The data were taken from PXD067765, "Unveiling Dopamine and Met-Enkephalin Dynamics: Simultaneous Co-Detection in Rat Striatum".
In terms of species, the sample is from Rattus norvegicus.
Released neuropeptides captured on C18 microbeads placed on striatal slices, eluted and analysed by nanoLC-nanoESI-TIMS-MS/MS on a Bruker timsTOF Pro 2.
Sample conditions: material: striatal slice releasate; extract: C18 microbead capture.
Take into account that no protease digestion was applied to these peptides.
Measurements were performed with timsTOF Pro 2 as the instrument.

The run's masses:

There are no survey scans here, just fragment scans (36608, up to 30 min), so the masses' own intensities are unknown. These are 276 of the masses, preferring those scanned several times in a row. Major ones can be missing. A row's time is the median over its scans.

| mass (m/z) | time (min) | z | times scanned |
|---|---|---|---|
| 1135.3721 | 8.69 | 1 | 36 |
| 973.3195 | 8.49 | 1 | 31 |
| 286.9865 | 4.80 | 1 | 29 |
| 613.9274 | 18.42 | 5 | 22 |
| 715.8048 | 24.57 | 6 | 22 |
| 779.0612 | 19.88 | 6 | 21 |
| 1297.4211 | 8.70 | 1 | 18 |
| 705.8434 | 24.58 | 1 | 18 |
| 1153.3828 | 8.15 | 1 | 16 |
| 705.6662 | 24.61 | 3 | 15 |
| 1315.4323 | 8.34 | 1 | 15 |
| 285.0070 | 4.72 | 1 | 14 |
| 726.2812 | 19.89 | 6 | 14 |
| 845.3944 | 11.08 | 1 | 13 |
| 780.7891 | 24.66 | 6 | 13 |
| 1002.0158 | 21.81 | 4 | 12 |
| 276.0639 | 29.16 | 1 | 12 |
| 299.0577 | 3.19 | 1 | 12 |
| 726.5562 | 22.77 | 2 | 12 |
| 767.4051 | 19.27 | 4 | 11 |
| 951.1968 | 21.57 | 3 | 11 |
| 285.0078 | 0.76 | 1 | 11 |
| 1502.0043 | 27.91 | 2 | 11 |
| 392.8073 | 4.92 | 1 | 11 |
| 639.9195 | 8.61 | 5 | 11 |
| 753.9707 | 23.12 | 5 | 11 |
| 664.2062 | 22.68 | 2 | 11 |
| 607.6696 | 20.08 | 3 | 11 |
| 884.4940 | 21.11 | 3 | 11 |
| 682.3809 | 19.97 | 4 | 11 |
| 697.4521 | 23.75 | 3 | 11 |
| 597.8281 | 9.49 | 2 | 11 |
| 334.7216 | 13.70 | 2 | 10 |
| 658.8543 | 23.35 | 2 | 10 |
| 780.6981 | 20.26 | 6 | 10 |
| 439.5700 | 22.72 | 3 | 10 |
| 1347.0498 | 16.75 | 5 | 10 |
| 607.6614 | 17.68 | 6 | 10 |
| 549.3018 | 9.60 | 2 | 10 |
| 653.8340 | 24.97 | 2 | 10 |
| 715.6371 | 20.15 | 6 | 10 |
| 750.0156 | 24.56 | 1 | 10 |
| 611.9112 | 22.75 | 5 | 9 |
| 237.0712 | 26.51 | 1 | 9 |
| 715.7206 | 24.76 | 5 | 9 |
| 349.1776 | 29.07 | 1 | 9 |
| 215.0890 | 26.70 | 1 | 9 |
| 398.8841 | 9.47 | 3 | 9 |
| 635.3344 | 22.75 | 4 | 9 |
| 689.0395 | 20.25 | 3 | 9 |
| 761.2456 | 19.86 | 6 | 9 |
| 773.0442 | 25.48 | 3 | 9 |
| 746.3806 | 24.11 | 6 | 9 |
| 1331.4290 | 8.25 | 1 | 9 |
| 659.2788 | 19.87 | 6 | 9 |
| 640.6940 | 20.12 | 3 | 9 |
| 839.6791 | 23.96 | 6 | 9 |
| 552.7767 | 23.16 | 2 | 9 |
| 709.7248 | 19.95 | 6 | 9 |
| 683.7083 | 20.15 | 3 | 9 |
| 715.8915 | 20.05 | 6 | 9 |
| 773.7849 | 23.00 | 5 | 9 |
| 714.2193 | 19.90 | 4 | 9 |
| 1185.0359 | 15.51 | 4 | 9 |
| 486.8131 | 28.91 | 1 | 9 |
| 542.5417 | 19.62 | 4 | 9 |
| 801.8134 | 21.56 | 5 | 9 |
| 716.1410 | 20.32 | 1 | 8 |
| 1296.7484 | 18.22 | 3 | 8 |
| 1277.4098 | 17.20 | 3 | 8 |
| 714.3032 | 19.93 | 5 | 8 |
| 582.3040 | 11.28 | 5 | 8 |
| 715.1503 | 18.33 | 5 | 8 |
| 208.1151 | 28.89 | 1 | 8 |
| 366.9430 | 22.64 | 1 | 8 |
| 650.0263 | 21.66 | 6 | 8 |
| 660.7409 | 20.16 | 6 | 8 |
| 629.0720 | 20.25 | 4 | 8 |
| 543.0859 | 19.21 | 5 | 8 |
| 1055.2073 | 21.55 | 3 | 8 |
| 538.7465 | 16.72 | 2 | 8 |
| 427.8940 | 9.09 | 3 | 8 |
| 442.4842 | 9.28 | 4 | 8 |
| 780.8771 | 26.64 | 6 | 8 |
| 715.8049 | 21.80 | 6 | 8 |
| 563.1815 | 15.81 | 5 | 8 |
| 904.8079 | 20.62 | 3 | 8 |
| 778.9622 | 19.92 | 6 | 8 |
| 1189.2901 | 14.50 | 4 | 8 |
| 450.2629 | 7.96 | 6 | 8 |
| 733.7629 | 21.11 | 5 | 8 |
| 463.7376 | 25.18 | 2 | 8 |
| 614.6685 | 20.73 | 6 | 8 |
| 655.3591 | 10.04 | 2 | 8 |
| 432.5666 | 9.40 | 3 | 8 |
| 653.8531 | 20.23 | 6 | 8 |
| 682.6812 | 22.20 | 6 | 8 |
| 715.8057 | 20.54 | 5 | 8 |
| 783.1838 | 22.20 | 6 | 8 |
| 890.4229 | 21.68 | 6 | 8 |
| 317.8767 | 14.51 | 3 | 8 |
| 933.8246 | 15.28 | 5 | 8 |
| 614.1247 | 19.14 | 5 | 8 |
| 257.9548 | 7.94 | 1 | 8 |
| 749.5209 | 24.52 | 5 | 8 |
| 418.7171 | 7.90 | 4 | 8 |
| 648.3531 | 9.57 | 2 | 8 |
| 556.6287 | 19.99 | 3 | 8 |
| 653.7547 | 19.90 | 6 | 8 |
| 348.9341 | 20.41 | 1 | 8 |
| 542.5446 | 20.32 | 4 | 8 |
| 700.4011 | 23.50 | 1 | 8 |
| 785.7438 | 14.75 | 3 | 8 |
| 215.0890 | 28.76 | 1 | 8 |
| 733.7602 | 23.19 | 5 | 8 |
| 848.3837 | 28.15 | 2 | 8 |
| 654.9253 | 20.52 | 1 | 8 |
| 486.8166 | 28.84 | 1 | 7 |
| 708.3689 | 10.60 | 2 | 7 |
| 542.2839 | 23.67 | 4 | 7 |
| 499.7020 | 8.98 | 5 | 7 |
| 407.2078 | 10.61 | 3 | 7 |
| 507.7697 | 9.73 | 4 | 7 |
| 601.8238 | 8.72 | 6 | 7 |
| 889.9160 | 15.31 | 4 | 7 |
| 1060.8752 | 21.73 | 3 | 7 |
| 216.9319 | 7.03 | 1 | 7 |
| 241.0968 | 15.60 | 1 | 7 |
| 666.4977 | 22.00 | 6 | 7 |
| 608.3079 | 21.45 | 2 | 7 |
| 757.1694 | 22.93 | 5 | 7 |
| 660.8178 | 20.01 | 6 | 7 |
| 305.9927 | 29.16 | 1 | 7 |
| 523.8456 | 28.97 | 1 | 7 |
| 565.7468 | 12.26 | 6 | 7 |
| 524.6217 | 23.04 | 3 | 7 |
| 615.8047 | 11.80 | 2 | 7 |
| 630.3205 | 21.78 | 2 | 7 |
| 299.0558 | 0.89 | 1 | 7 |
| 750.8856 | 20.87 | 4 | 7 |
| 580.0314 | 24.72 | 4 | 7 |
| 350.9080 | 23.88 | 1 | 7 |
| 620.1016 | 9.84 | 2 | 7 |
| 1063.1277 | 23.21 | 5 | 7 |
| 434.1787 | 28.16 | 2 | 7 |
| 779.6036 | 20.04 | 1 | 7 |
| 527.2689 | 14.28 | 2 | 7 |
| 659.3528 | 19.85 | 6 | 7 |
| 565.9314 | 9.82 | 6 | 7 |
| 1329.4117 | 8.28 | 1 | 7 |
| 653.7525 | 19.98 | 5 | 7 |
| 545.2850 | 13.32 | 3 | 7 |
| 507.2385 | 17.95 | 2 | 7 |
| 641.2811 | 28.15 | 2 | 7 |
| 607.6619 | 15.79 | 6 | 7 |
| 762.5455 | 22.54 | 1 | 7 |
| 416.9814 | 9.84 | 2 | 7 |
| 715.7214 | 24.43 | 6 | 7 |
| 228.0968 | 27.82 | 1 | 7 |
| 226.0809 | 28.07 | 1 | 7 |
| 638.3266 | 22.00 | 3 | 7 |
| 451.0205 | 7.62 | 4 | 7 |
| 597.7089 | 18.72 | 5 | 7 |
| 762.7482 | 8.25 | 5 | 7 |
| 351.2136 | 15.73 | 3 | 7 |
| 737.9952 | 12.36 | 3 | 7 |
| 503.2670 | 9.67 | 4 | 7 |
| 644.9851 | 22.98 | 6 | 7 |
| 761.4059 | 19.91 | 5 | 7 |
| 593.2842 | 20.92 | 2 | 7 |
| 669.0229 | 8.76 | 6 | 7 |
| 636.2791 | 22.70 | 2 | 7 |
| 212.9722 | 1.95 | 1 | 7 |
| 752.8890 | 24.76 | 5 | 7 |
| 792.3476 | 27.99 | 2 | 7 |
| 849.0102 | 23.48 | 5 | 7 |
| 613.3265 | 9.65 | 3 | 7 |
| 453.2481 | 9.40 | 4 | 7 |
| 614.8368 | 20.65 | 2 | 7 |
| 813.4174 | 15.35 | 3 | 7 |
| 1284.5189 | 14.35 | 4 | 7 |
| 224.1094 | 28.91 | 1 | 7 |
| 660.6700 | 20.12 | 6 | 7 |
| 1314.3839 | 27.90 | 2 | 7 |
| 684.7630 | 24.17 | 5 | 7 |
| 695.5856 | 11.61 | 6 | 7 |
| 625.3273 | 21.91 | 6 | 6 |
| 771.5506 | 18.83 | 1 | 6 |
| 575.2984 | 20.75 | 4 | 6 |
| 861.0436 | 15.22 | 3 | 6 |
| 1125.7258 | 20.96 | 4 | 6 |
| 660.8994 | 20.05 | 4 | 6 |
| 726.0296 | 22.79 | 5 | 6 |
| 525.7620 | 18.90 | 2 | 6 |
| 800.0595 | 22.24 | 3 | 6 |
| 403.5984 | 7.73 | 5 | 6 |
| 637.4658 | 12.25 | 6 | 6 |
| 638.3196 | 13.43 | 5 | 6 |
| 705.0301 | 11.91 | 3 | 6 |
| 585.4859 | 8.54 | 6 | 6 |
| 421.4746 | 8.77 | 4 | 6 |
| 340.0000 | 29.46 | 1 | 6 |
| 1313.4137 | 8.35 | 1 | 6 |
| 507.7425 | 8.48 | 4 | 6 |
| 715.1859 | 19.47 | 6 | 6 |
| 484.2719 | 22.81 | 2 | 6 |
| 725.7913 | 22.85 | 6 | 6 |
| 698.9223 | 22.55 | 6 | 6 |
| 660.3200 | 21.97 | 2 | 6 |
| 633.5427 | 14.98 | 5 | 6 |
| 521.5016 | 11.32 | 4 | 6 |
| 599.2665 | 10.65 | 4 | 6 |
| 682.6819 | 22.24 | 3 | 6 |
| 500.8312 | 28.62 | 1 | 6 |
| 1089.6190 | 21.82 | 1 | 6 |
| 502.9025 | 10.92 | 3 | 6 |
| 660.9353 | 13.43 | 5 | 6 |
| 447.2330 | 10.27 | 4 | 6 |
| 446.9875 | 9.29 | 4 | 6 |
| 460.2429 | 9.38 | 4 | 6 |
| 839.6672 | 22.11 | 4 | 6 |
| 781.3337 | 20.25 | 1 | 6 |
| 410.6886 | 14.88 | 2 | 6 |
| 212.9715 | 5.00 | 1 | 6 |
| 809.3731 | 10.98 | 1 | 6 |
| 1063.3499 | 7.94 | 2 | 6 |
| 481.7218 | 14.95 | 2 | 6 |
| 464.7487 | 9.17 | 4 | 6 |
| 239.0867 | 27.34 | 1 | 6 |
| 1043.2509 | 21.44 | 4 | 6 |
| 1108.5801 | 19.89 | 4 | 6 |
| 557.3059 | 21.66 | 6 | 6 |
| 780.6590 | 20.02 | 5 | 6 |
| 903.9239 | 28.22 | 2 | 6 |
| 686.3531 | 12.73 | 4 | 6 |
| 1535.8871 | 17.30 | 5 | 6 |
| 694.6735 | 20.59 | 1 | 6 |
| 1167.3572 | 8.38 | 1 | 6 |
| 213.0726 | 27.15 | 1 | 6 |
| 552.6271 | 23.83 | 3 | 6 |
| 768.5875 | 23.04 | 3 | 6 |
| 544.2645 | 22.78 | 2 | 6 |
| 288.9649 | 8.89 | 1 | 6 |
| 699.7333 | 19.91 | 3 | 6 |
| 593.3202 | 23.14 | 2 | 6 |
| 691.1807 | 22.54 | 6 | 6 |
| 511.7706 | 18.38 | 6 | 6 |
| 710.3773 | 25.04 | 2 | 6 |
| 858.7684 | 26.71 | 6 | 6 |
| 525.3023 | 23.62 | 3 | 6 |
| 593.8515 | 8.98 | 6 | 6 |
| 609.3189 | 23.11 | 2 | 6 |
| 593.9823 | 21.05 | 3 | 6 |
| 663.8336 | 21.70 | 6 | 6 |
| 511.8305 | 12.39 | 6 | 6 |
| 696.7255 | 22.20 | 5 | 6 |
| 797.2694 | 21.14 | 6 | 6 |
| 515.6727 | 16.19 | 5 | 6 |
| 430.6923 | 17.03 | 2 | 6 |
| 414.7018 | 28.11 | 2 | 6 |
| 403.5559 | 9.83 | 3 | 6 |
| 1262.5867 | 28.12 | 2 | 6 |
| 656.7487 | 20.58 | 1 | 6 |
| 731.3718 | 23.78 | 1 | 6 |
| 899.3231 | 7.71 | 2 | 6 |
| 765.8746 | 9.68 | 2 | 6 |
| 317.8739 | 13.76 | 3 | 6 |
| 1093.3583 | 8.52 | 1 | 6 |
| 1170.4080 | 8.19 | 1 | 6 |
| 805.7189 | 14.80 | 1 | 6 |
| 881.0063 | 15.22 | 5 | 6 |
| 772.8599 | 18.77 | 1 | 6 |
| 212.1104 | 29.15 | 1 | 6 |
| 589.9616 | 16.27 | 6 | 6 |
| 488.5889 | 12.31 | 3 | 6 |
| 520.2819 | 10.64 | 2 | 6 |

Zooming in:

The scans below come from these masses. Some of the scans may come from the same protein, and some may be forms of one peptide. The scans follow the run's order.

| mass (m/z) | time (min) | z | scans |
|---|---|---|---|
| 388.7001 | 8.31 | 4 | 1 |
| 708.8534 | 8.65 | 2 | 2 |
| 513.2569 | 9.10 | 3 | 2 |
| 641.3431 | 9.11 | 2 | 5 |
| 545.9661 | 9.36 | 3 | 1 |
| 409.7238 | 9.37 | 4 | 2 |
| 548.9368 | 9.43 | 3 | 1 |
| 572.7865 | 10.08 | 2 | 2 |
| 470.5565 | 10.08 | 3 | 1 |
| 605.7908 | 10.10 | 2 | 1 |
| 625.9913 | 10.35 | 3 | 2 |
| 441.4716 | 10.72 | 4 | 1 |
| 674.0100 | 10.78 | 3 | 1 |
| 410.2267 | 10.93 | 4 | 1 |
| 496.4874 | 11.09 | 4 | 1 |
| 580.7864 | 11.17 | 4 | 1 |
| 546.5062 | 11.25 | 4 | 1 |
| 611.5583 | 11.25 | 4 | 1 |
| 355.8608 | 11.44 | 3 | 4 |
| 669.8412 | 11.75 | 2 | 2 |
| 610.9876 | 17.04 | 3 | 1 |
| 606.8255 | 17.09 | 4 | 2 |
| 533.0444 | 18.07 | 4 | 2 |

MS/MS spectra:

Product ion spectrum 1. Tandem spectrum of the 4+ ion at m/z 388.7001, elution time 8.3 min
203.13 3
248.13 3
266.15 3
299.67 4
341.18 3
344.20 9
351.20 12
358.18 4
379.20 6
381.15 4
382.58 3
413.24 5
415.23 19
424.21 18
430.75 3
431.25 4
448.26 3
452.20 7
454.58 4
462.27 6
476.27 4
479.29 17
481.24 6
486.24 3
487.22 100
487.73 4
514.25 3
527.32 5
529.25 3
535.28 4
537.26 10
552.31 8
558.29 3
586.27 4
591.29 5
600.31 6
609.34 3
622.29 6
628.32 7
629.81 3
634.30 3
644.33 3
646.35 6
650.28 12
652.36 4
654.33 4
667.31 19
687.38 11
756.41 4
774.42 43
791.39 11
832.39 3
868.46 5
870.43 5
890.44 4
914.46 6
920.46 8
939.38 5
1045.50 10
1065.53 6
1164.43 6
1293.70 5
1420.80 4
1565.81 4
Identified fragments: 344.20 (y6^2+), 351.20 (y3), 379.20 (y7-17^2+), 462.27 (y4-17), 479.29 (y4), 487.22 (b5), 537.26 (b10^2+), 622.29 (a6), 629.81 (b12^2+), 650.28 (b6), 687.38 (y6), 756.41 (y7-18), 774.42 (y7)
Peptide: GRASDYKSAHKGFK (very strong)

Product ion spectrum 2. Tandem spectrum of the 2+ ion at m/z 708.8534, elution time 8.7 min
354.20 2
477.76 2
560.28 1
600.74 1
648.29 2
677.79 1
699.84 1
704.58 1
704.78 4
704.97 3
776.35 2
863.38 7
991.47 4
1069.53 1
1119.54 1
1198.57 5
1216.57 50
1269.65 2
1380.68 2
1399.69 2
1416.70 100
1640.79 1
Identified fragments: 560.28 (y9^2+), 648.29 (y5), 699.84 (precursor-18^2+), 776.35 (y6), 863.38 (y7), 991.47 (y8), 1119.54 (y9), 1198.57 (y10-18), 1216.57 (y10), 1269.65 (b11), 1416.70 (precursor)
Peptide: SLPQKSQRTQDE (very strong)

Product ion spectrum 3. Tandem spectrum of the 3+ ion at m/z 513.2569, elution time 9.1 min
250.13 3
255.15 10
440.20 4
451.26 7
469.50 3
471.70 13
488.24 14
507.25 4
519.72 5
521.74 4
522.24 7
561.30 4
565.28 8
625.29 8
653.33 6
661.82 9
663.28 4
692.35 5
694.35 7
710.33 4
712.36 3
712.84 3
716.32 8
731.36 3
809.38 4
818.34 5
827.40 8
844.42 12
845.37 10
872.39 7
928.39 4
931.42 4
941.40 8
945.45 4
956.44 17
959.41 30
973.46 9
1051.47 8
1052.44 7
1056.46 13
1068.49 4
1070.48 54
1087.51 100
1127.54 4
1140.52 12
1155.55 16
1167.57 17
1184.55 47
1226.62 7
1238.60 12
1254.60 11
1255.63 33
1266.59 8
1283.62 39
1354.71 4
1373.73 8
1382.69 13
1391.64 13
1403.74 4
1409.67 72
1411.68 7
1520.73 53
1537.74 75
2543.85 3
Identified fragments: 255.15 (y2), 451.26 (y4), 507.25 (precursor-18^3+), 661.82 (y11^2+), 694.35 (y6), 712.36 (b6-17), 809.38 (y7), 827.40 (b7-17), 844.42 (b7), 956.44 (b8-17), 973.46 (b8), 1070.48 (b9-17), 1087.51 (b9), 1184.55 (b10), 1255.63 (a11), 1266.59 (b11-17), 1283.62 (b11), 1354.71 (a12), 1382.69 (b12), 1391.64 (y12-18), 1409.67 (y12), 1537.74 (precursor)
Peptide: KSQRTQDENPVVH (very strong)

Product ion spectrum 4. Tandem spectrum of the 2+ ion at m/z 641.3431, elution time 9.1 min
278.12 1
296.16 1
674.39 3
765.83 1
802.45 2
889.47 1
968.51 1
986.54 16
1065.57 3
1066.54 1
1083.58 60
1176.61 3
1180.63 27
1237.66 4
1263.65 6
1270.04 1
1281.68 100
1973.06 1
Identified fragments: 296.16 (b3), 674.39 (y7), 802.45 (y8), 889.47 (y9), 968.51 (y10-18), 986.54 (y10), 1065.57 (y11-18), 1083.58 (y11), 1180.63 (y12), 1281.68 (precursor)
Peptide: TPPPSQGKGRGLS (very strong)

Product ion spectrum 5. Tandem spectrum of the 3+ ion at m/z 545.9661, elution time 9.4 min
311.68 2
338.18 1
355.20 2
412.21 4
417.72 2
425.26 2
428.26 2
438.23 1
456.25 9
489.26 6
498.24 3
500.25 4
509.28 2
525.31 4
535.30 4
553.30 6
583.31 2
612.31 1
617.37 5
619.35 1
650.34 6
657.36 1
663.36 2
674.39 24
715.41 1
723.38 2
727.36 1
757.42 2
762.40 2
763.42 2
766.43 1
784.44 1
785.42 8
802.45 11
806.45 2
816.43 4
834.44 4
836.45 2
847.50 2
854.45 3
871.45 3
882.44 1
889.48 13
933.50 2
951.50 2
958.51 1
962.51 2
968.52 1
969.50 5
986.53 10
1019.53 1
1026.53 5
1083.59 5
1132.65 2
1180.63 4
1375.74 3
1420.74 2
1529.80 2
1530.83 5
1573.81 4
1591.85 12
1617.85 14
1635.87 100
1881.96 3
Against scan 4, the neutral mass is about 354.20 Da heavier. Recurring here: scan 4's y7, y8, y9, y10, y11 and y12. Moved by the same mass: that scan's b3 to 650.34 (b6 here).
Identified fragments: 338.18 (b3-17), 355.20 (b3), 417.72 (b8^2+), 428.26 (a4), 438.23 (b4-18), 456.25 (b4), 489.26 (y5), 525.31 (a5), 535.30 (b5-18), 553.30 (b5), 617.37 (y6), 650.34 (b6), 657.36 (y7-17), 674.39 (y7), 757.42 (b15-17^2+), 784.44 (y8-18), 785.42 (y8-17), 802.45 (y8), 806.45 (a8), 816.43 (b8-18), 834.44 (b8), 871.45 (y9-18), 889.48 (y9), 962.51 (b9), 968.52 (y10-18), 969.50 (y10-17), 986.53 (y10), 1019.53 (b10), 1083.59 (y11), 1180.63 (y12), 1420.74 (y14-17), 1530.83 (b15), 1635.87 (precursor)
Peptide: TPRTPPPSQGKGRGLS (very strong)

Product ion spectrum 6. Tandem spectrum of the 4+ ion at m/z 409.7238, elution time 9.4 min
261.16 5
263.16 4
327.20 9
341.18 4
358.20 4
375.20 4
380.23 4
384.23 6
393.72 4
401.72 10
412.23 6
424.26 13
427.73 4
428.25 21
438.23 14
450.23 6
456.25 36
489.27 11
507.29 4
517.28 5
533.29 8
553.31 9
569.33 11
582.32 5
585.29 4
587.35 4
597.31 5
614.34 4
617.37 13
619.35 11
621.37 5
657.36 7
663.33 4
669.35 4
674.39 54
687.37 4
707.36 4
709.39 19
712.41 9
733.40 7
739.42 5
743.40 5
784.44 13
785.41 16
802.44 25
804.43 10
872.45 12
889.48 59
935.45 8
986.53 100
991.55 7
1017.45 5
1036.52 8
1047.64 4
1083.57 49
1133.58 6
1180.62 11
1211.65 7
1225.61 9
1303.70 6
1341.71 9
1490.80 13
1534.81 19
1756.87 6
The same neutral mass as scan 5, in a different charge state and at about the same time. Shared peaks include scan 5's y5, y6, y7, y8, y9, y10, y11 and y12.
Identified fragments: 327.20 (a3), 384.23 (internal GRGL), 401.72 (y8^2+), 438.23 (b4-18), 456.25 (b4), 489.27 (y5), 533.29 (y11-18^2+), 553.31 (b5), 582.32 (y12-17^2+), 617.37 (y6), 657.36 (y7-17), 674.39 (y7), 709.39 (b14^2+), 784.44 (y8-18), 785.41 (y8-17), 802.44 (y8), 872.45 (y9-17), 889.48 (y9), 986.53 (y10), 1083.57 (y11), 1180.62 (y12), 1534.81 (y15)
Peptide: TPRTPPPSQGKGRGLS (very strong)

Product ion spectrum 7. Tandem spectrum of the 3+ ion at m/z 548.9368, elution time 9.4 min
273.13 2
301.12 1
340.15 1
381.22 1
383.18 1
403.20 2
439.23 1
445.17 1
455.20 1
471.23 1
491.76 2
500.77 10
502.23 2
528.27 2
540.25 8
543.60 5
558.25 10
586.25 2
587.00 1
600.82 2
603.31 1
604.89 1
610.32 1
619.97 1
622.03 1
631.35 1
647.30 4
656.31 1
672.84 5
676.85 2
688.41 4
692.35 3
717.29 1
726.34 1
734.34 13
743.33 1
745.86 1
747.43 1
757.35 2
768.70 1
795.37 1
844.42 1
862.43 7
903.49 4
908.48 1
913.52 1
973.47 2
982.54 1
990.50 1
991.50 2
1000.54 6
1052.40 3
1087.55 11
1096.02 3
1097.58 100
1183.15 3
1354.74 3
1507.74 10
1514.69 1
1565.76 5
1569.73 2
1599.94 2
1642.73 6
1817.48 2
Identified fragments: 273.13 (a2), 301.12 (b2), 383.18 (b7-18^2+), 445.17 (b4), 502.23 (y4-17), 540.25 (b5-18), 558.25 (b5), 600.82 (y10^2+), 647.30 (y5), 672.84 (y12^2+), 692.35 (b12^2+), 734.34 (y6), 745.86 (y13-17^2+), 844.42 (y7-18), 862.43 (y7), 973.47 (y8-17), 990.50 (y8), 1087.55 (y9), 1507.74 (y13)
Peptide: HYGSLPQKSQRTQD (very strong)

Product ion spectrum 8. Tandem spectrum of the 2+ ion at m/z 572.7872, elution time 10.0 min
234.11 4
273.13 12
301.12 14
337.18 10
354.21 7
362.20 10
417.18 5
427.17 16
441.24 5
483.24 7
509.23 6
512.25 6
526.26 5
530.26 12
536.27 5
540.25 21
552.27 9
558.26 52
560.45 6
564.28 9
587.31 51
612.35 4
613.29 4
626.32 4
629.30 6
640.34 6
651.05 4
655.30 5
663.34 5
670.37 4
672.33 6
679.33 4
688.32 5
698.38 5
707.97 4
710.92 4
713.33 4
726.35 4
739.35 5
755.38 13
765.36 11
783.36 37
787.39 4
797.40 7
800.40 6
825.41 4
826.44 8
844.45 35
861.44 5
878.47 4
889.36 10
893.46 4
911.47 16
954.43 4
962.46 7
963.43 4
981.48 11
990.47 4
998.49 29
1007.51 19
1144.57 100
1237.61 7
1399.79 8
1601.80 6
Against scan 7, this peptide measures about 500.23 Da lighter. The peaks in common include scan 7's b2 and b5. Shifted by that mass: scan 7's y6 to 234.11 (y2 here), y7 to 362.20 (y3 here), y9 to 587.31 (y5 here), y13 to 1007.51 (y9 here).
Identified fragments: 234.11 (y2), 273.13 (a2), 301.12 (b2), 354.21 (internal PQK), 362.20 (y3), 427.17 (b4-18), 441.24 (internal PQKS), 530.26 (a5), 540.25 (b5-18), 558.26 (b5), 564.28 (precursor-17^2+), 587.31 (y5), 655.30 (b6), 755.38 (a7), 765.36 (b7-18), 783.36 (b7), 826.44 (y8-18), 844.45 (y8), 893.46 (b8-18), 911.47 (b8), 981.48 (b9-17), 990.47 (y9-17), 998.49 (b9), 1007.51 (y9), 1144.57 (precursor)
Peptide: HYGSLPQKSQ (very strong)

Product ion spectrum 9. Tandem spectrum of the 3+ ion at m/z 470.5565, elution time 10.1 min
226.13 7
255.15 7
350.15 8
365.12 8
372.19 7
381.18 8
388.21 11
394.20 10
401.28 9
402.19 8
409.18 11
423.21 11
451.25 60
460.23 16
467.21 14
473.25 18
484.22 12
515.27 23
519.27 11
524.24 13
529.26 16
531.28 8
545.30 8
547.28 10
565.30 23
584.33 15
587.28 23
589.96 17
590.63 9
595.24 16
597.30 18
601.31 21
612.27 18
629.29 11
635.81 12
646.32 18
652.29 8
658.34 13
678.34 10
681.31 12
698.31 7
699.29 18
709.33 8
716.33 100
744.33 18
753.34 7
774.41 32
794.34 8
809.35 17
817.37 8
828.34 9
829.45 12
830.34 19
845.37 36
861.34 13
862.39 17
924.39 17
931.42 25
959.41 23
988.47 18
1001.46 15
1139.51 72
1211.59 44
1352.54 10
Compared with scan 3, this peptide measures about 128.10 Da lighter. Recurring here: that scan's y2 and y4. Shifted by that mass: scan 3's b7 to 716.33 (b6 here), b8 to 845.37 (b7 here), b9 to 959.41 (b8 here).
Identified fragments: 226.13 (y4^2+), 255.15 (y2), 350.15 (b6-17^2+), 372.19 (b3), 423.21 (b7^2+), 451.25 (y4), 460.23 (y8-18^2+), 473.25 (b4), 565.30 (y5), 601.31 (b5), 698.31 (b6-18), 699.29 (b6-17), 716.33 (b6), 809.35 (y7), 817.37 (a7), 828.34 (b7-17), 845.37 (b7), 931.42 (a8), 959.41 (b8)
Peptide: SQRTQDENPVVH (very strong)

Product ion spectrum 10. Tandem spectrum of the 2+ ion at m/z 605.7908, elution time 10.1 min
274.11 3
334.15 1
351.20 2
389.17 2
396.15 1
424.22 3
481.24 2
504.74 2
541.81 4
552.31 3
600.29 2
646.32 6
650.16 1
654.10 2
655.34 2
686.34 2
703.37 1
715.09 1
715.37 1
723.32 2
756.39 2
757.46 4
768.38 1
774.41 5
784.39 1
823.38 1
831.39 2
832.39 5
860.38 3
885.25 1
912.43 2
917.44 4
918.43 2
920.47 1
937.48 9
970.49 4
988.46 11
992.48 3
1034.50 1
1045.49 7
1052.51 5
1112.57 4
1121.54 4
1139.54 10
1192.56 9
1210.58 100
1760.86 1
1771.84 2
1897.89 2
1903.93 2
Identified fragments: 274.11 (b3), 351.20 (y3), 424.22 (internal KSAH), 646.32 (y6), 723.32 (b7), 774.41 (y7), 832.39 (a8), 860.38 (b8), 937.48 (y8), 988.46 (b9), 1034.50 (y9-18), 1045.49 (b10), 1052.51 (y9), 1121.54 (y10-18), 1139.54 (y10), 1210.58 (precursor)
Peptide: ASDYKSAHKGF (very strong)

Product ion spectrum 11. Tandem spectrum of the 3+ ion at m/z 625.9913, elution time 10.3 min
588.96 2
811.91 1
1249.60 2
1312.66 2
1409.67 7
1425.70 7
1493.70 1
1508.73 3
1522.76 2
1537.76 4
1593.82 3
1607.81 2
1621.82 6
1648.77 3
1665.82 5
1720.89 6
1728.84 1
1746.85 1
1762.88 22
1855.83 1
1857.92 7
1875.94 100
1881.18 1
Relative to scan 3, the neutral mass is about 338.20 Da heavier. The peaks in common include that scan's y12. Shifted by that mass: scan 3's b9 to 1425.70 (b12 here), b10 to 1522.76 (b13 here), b11 to 1621.82 (b14 here), b12 to 1720.89 (b15 here).
Identified fragments: 1409.67 (y12), 1425.70 (b12), 1522.76 (b13), 1537.76 (y13), 1593.82 (a14), 1621.82 (b14), 1665.82 (y14), 1720.89 (b15), 1762.88 (y15), 1875.94 (precursor)
Peptide: LPQKSQRTQDENPVVH (very strong)

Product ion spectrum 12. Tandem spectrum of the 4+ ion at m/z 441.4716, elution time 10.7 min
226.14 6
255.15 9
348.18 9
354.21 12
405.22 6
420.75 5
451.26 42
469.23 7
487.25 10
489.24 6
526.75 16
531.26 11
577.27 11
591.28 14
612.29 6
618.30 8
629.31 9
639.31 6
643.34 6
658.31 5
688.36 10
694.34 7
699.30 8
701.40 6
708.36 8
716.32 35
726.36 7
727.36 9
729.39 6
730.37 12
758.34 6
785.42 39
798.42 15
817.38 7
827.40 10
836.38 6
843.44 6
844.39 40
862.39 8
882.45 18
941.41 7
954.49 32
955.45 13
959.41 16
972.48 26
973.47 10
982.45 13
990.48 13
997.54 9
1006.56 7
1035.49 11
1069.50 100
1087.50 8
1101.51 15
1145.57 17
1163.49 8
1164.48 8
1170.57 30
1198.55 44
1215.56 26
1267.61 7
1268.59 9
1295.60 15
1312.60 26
Relative to scan 3, the neutral mass is about 225.11 Da heavier. The peaks in common include scan 3's y2, y4 and y6. Shifted by that mass: scan 3's b8 to 1198.55 (b10 here), b9 to 1312.60 (b11 here).
Identified fragments: 226.14 (y4^2+), 255.15 (y2), 354.21 (b3), 405.22 (b7-17^2+), 451.26 (y4), 469.23 (y8^2+), 526.75 (b9-17^2+), 591.28 (b10-17^2+), 694.34 (y6), 708.36 (b6-17), 954.49 (b8), 1069.50 (b9), 1170.57 (a10), 1198.55 (b10), 1295.60 (b11-17), 1312.60 (b11)
Peptide: PQKSQRTQDENPVVH (strong)

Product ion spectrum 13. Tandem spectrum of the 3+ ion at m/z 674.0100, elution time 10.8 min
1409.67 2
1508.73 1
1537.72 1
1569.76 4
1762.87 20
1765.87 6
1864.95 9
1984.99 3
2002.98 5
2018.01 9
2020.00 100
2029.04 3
Against scan 11, this peptide measures about 144.06 Da heavier. Recurring here: that scan's y12 and y15. Moved by the same mass: that scan's b12 to 1569.76 (b14 here), b14 to 1765.87 (b16 here), b15 to 1864.95 (b17 here).
Identified fragments: 1409.67 (y12), 1569.76 (b14), 1762.87 (y15), 1765.87 (b16), 1864.95 (b17), 2020.00 (precursor)
Peptide: GSLPQKSQRTQDENPVVH (strong)

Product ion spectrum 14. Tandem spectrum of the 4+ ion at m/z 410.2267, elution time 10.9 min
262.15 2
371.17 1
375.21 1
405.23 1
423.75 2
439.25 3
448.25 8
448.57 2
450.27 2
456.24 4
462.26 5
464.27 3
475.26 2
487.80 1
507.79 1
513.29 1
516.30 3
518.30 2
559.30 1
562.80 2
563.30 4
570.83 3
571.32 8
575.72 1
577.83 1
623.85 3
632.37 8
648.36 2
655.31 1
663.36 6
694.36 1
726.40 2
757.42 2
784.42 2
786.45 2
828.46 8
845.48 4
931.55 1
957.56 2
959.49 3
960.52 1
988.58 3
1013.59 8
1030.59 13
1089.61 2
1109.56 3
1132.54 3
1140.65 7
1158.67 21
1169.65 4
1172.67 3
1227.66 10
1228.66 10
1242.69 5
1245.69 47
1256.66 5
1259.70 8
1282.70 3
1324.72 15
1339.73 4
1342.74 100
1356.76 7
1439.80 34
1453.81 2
Relative to scan 4, this peptide measures about 356.21 Da heavier. Moved by the same mass: that scan's y7 to 1030.59 (y10 here), y8 to 1158.67 (y11 here), y9 to 1245.69 (y12 here), y10 to 1342.74 (y13 here), y11 to 1439.80 (y14 here).
Identified fragments: 262.15 (y2), 448.25 (y13^3+), 462.26 (y4), 570.83 (y11-18^2+), 571.32 (y11-17^2+), 632.37 (y6), 663.36 (y13-17^2+), 828.46 (y8-17), 845.48 (y8), 1013.59 (y10-17), 1030.59 (y10), 1140.65 (y11-18), 1158.67 (y11), 1227.66 (y12-18), 1228.66 (y12-17), 1245.69 (y12), 1324.72 (y13-18), 1342.74 (y13), 1439.80 (y14)
Peptide: TPPPSQGKGRGLSLSR (very strong)

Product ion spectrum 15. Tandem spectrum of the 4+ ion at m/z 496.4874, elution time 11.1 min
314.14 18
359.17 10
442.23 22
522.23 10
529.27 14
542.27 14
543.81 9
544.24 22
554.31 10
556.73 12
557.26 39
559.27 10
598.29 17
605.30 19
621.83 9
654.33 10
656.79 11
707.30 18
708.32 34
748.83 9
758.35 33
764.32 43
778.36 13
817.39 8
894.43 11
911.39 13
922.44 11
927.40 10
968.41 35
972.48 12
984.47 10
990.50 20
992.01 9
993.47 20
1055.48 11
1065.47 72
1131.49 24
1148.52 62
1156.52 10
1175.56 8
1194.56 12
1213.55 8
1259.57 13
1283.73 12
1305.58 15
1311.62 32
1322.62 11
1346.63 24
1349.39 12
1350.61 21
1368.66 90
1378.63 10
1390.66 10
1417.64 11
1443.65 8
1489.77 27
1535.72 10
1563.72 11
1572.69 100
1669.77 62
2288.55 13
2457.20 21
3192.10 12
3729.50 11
Identified fragments: 314.14 (y3), 359.17 (internal PGFG), 442.23 (y4), 522.23 (internal PGFGY), 557.26 (b16^3+), 598.29 (b6-17), 605.30 (y5), 654.33 (b7-18), 758.35 (y14^2+), 778.36 (y15-17^2+), 817.39 (b8-18), 1131.49 (y11-17), 1148.52 (y11), 1311.62 (y12), 1350.61 (y13-18), 1368.66 (y13), 1378.63 (b14), 1572.69 (y15), 1669.77 (b16)
Peptide: GQKPGFGYGGRASDYKSAH (strong)

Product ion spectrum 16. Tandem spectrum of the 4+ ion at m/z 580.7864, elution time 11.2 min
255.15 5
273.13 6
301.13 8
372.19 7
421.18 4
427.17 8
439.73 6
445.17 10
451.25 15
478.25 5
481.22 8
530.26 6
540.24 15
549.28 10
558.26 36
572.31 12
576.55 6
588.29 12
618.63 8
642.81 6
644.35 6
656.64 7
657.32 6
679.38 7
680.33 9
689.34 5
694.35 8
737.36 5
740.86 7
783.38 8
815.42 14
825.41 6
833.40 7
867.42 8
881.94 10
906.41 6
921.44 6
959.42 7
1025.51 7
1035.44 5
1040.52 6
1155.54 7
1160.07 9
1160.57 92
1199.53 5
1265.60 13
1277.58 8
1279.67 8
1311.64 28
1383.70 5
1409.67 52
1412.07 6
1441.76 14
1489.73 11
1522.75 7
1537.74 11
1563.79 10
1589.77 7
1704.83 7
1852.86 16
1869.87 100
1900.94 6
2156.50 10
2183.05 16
Relative to scan 11, this peptide measures about 444.16 Da heavier. Recurring here: that scan's y12 and y13. Moved by the same mass: scan 11's b12 to 1869.87 (b16 here).
Identified fragments: 255.15 (y2), 273.13 (a2), 301.13 (b2), 372.19 (internal SQR), 427.17 (b4-18), 445.17 (b4), 451.25 (y4), 530.26 (a5), 540.24 (b5-18), 558.26 (b5), 588.29 (y15^3+), 689.34 (b18^3+), 694.35 (y6), 783.38 (b7), 833.40 (y14^2+), 881.94 (y15^2+), 1160.57 (precursor^2+), 1265.60 (b11-17), 1383.70 (b12), 1409.67 (y12), 1537.74 (y13), 1852.86 (b16-17), 1869.87 (b16), 2183.05 (y19)
Peptide: HYGSLPQKSQRTQDENPVVH (very strong)

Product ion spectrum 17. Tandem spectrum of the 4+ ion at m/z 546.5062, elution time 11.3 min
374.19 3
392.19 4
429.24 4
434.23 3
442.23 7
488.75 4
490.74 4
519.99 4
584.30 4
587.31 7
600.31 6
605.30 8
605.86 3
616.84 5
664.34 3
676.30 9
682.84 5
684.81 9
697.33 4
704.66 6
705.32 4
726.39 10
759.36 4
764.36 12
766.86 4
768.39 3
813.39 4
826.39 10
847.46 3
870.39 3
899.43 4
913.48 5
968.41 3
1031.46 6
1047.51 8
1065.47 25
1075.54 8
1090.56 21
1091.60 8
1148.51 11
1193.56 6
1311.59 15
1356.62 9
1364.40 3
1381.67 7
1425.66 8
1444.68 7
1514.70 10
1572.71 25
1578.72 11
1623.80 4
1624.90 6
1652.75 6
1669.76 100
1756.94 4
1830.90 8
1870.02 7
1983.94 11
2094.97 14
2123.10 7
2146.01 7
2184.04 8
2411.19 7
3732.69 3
Compared with scan 15, this peptide measures about 200.08 Da heavier. The peaks in common include that scan's y4, y5, y12 and y15. Moved by the same mass: scan 15's b14 to 1578.72 (b16 here).
Identified fragments: 442.23 (y4), 605.30 (y5), 676.30 (y13-17^2+), 684.81 (y13^2+), 704.66 (y20^3+), 826.39 (y16-18^2+), 899.43 (y17^2+), 1311.59 (y12), 1572.71 (y15), 1578.72 (b16), 1652.75 (y16-17), 1669.76 (y16), 2094.97 (y20-17)
Peptide: AEGQKPGFGYGGRASDYKSAH (strong)

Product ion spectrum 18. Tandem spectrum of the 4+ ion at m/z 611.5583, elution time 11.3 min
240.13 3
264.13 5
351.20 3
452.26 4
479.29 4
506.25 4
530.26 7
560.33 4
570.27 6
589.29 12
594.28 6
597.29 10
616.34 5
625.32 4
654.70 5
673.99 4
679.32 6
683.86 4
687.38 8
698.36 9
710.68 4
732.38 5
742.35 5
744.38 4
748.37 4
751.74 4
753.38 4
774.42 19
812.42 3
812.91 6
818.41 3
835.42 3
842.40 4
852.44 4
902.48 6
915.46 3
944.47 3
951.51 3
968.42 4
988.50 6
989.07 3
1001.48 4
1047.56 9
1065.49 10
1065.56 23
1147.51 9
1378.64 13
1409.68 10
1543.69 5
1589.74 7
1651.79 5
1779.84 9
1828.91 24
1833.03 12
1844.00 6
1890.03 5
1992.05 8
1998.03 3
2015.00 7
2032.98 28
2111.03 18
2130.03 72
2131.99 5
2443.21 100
Relative to scan 15, the neutral mass is about 460.28 Da heavier. Shared peaks include that scan's b14. Moved by the same mass, divided by the ion's charge: that scan's y3 to 774.42 (y7 here), y5 to 1065.56 (y9 here), y13 to 1828.91 (y17 here), y14^2+ to 988.50 (y18^2+ here), y15 to 2032.98 (y19 here).
Identified fragments: 351.20 (y3), 479.29 (y4), 597.29 (b6-18), 616.34 (y5), 625.32 (y11-18^2+), 687.38 (y6), 698.36 (b20^3+), 710.68 (y20^3+), 753.38 (y21^3+), 774.42 (y7), 835.42 (b8), 988.50 (y18^2+), 1047.56 (y9-18), 1065.49 (y20^2+), 1065.56 (y9), 1378.64 (b14), 1651.79 (b16-18), 1828.91 (y17), 2015.00 (y19-18), 2032.98 (y19), 2130.03 (y20), 2131.99 (b21-18), 2443.21 (precursor)
Peptide: GQKPGFGYGGRASDYKSAHKGFK (very strong)

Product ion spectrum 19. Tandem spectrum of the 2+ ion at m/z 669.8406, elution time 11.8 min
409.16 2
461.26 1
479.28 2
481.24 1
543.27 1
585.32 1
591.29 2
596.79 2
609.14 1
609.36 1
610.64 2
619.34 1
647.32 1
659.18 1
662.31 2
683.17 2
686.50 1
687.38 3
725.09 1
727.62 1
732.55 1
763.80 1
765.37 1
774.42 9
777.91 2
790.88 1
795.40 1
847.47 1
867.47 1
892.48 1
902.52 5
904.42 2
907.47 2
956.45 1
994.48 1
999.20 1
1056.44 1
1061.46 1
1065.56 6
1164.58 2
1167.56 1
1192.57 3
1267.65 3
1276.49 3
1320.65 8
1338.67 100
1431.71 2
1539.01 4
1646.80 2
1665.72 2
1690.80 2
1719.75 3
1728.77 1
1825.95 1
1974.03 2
Against scan 10, this peptide measures about 128.10 Da heavier. Moved by the same mass: scan 10's y6 to 774.42 (y7 here), y7 to 902.52 (y8 here), y8 to 1065.56 (y9 here), y10 to 1267.65 (y11 here).
Identified fragments: 479.28 (y4), 596.79 (b11^2+), 687.38 (y6), 774.42 (y7), 902.52 (y8), 1065.56 (y9), 1164.58 (a11), 1192.57 (b11), 1267.65 (y11), 1338.67 (precursor)
Peptide: ASDYKSAHKGFK (very strong)

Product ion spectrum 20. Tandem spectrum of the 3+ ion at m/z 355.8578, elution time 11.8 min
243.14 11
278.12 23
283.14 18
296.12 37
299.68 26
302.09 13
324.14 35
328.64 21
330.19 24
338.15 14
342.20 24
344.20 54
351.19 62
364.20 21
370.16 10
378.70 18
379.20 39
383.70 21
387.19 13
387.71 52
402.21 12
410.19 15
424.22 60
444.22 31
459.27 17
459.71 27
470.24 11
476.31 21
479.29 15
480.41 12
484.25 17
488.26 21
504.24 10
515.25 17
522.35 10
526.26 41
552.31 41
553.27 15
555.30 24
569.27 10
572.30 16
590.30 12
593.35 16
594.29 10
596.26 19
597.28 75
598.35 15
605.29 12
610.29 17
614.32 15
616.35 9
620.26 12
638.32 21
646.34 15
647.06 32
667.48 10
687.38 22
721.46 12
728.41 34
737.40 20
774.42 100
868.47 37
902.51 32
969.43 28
Against scan 19, this peptide measures about 273.12 Da lighter. Recurring here: that scan's y4, y6, y7 and y8.
Identified fragments: 344.20 (y6^2+), 351.19 (y3), 378.70 (y7-18^2+), 379.20 (b3), 387.71 (y7^2+), 424.22 (internal KSAH), 470.24 (internal HKGF), 479.29 (y4), 569.27 (b5-18), 616.35 (y5), 687.38 (y6), 774.42 (y7), 902.51 (y8)
Peptide: YKSAHKGFK (moderate)

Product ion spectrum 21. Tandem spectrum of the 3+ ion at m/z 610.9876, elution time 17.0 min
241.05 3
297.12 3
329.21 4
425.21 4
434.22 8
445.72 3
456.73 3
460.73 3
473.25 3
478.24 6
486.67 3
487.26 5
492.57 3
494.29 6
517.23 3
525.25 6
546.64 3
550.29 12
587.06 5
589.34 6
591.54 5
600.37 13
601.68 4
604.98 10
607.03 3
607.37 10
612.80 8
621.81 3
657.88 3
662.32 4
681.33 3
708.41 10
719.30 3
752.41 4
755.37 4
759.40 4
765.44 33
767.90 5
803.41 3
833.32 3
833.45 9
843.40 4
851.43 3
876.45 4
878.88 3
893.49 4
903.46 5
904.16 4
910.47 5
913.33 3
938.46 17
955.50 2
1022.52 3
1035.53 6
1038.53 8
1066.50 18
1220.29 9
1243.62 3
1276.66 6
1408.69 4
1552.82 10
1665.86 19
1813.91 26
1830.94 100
Identified fragments: 329.21 (internal LSK), 425.21 (b8-18^2+), 434.22 (b8^2+), 460.73 (b9-18^2+), 494.29 (y4), 525.25 (b10-17^2+), 589.34 (b6), 604.98 (precursor-18^3+), 607.37 (y5), 612.80 (b12^2+), 621.81 (y11^2+), 708.41 (y6), 752.41 (b7), 765.44 (y7), 767.90 (b15-18^2+), 833.45 (b16^2+), 843.40 (y16-17^2+), 876.45 (y8-17), 893.49 (y8), 910.47 (a9), 938.46 (b9), 1038.53 (a10), 1066.50 (b10), 1552.82 (b15), 1665.86 (b16), 1830.94 (precursor)
Peptide: KGFKGAYDAQGTLSKIF (very strong)

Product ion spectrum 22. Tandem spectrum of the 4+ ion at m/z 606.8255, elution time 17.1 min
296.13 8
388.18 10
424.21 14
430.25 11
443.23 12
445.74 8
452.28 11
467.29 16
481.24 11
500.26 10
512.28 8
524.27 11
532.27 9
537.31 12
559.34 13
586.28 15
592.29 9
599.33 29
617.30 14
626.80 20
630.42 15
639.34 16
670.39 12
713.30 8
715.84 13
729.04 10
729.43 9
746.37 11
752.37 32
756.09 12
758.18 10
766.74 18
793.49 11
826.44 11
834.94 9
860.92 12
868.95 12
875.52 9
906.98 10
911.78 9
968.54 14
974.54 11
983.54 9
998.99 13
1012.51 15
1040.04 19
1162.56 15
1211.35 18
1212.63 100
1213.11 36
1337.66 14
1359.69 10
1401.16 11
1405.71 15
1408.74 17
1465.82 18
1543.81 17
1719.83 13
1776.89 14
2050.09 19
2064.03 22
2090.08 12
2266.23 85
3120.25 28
Identified fragments: 296.13 (b3), 388.18 (b11^3+), 424.21 (b4), 481.24 (b5), 524.27 (b10^2+), 617.30 (b12^2+), 756.09 (y21^3+), 826.44 (y16-17^2+), 834.94 (y16^2+), 1162.56 (b11), 1719.83 (b17), 2090.08 (b20-18), 2266.23 (y21)
Peptide: SAHKGFKGAYDAQGTLSKIFKLG (strong)

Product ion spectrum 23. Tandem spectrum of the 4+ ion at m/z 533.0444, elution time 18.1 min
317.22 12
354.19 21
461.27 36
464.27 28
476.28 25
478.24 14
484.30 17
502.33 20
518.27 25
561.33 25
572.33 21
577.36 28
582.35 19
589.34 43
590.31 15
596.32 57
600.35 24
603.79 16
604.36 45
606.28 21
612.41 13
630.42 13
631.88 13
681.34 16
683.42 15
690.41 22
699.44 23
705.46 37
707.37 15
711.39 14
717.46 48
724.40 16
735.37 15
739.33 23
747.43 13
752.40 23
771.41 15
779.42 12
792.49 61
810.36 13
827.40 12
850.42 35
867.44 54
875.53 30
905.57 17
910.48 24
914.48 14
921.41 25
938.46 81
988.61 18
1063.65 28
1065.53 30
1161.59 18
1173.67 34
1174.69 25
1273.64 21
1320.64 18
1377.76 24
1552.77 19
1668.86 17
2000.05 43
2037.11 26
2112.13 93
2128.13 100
Against scan 21, this peptide measures about 298.21 Da heavier. Shared peaks include that scan's b6, b7 and b9. Shifted by that mass: scan 21's y4 to 792.49 (y7 here), y5 to 905.57 (y8 here), y7 to 1063.65 (y10 here).
Identified fragments: 317.22 (y3), 461.27 (b4), 464.27 (y4), 476.28 (internal SKIF), 502.33 (internal IFKL), 518.27 (b15^3+), 572.33 (b6-17), 577.36 (y5), 589.34 (b6), 603.79 (b12-18^2+), 631.88 (y12^2+), 705.46 (y6), 724.40 (a7), 735.37 (b7-17), 752.40 (b7), 792.49 (y7), 850.42 (b8-17), 867.44 (b8), 905.57 (y8), 921.41 (b9-17), 938.46 (b9), 988.61 (y9-18), 1063.65 (y10), 1173.67 (y11-18), 1174.69 (y11-17), 1320.64 (b13-17), 1377.76 (y13), 1552.77 (b15), 1668.86 (y16), 2037.11 (b19-17)
Peptide: KGFKGAYDAQGTLSKIFKLG (very strong)

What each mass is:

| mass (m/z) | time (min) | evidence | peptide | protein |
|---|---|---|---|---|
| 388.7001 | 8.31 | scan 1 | GRASDYKSAHKGFK | Mbp |
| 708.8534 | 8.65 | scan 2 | SLPQKSQRTQDE | Mbp |
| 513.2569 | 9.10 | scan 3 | KSQRTQDENPVVH | Mbp |
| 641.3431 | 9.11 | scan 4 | TPPPSQGKGRGLS | Mbp |
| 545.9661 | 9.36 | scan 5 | TPRTPPPSQGKGRGLS | Mbp |
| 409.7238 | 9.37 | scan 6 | TPRTPPPSQGKGRGLS | Mbp |
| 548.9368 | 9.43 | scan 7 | HYGSLPQKSQRTQD | Mbp |
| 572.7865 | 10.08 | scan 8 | HYGSLPQKSQ | Mbp |
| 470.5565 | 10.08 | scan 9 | SQRTQDENPVVH | Mbp |
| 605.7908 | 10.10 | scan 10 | ASDYKSAHKGF | Mbp |
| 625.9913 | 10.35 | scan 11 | LPQKSQRTQDENPVVH | Mbp |
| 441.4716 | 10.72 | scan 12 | PQKSQRTQDENPVVH | Mbp |
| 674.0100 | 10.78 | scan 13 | GSLPQKSQRTQDENPVVH | Mbp |
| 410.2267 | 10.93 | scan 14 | TPPPSQGKGRGLSLSR | Mbp |
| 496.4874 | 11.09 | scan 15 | GQKPGFGYGGRASDYKSAH | Mbp |
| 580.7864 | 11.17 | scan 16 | HYGSLPQKSQRTQDENPVVH | Mbp |
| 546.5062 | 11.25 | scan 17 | AEGQKPGFGYGGRASDYKSAH | Mbp |
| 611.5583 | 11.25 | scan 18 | GQKPGFGYGGRASDYKSAHKGFK | Mbp |
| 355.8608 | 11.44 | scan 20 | YKSAHKGFK (uncertain) | Mbp, if the peptide is right |
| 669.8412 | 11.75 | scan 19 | ASDYKSAHKGFK | Mbp |
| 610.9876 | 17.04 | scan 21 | KGFKGAYDAQGTLSKIF | Mbp |
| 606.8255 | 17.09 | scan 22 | SAHKGFKGAYDAQGTLSKIFKLG | Mbp |
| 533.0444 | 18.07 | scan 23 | KGFKGAYDAQGTLSKIFKLG | Mbp |

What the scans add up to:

- Scans 1, 2, 3, 4, 5, 6, 7, 8, 9, 10, 11, 12, 13, 14, 15, 16, 17, 18, 19, 21, 22 and 23: 21 peptides of Myelin basic protein (Mbp, P02688). These scans cover residues 93-112, 119-137 and 142-182 of its 195 residues. Scan 20 may belong here too.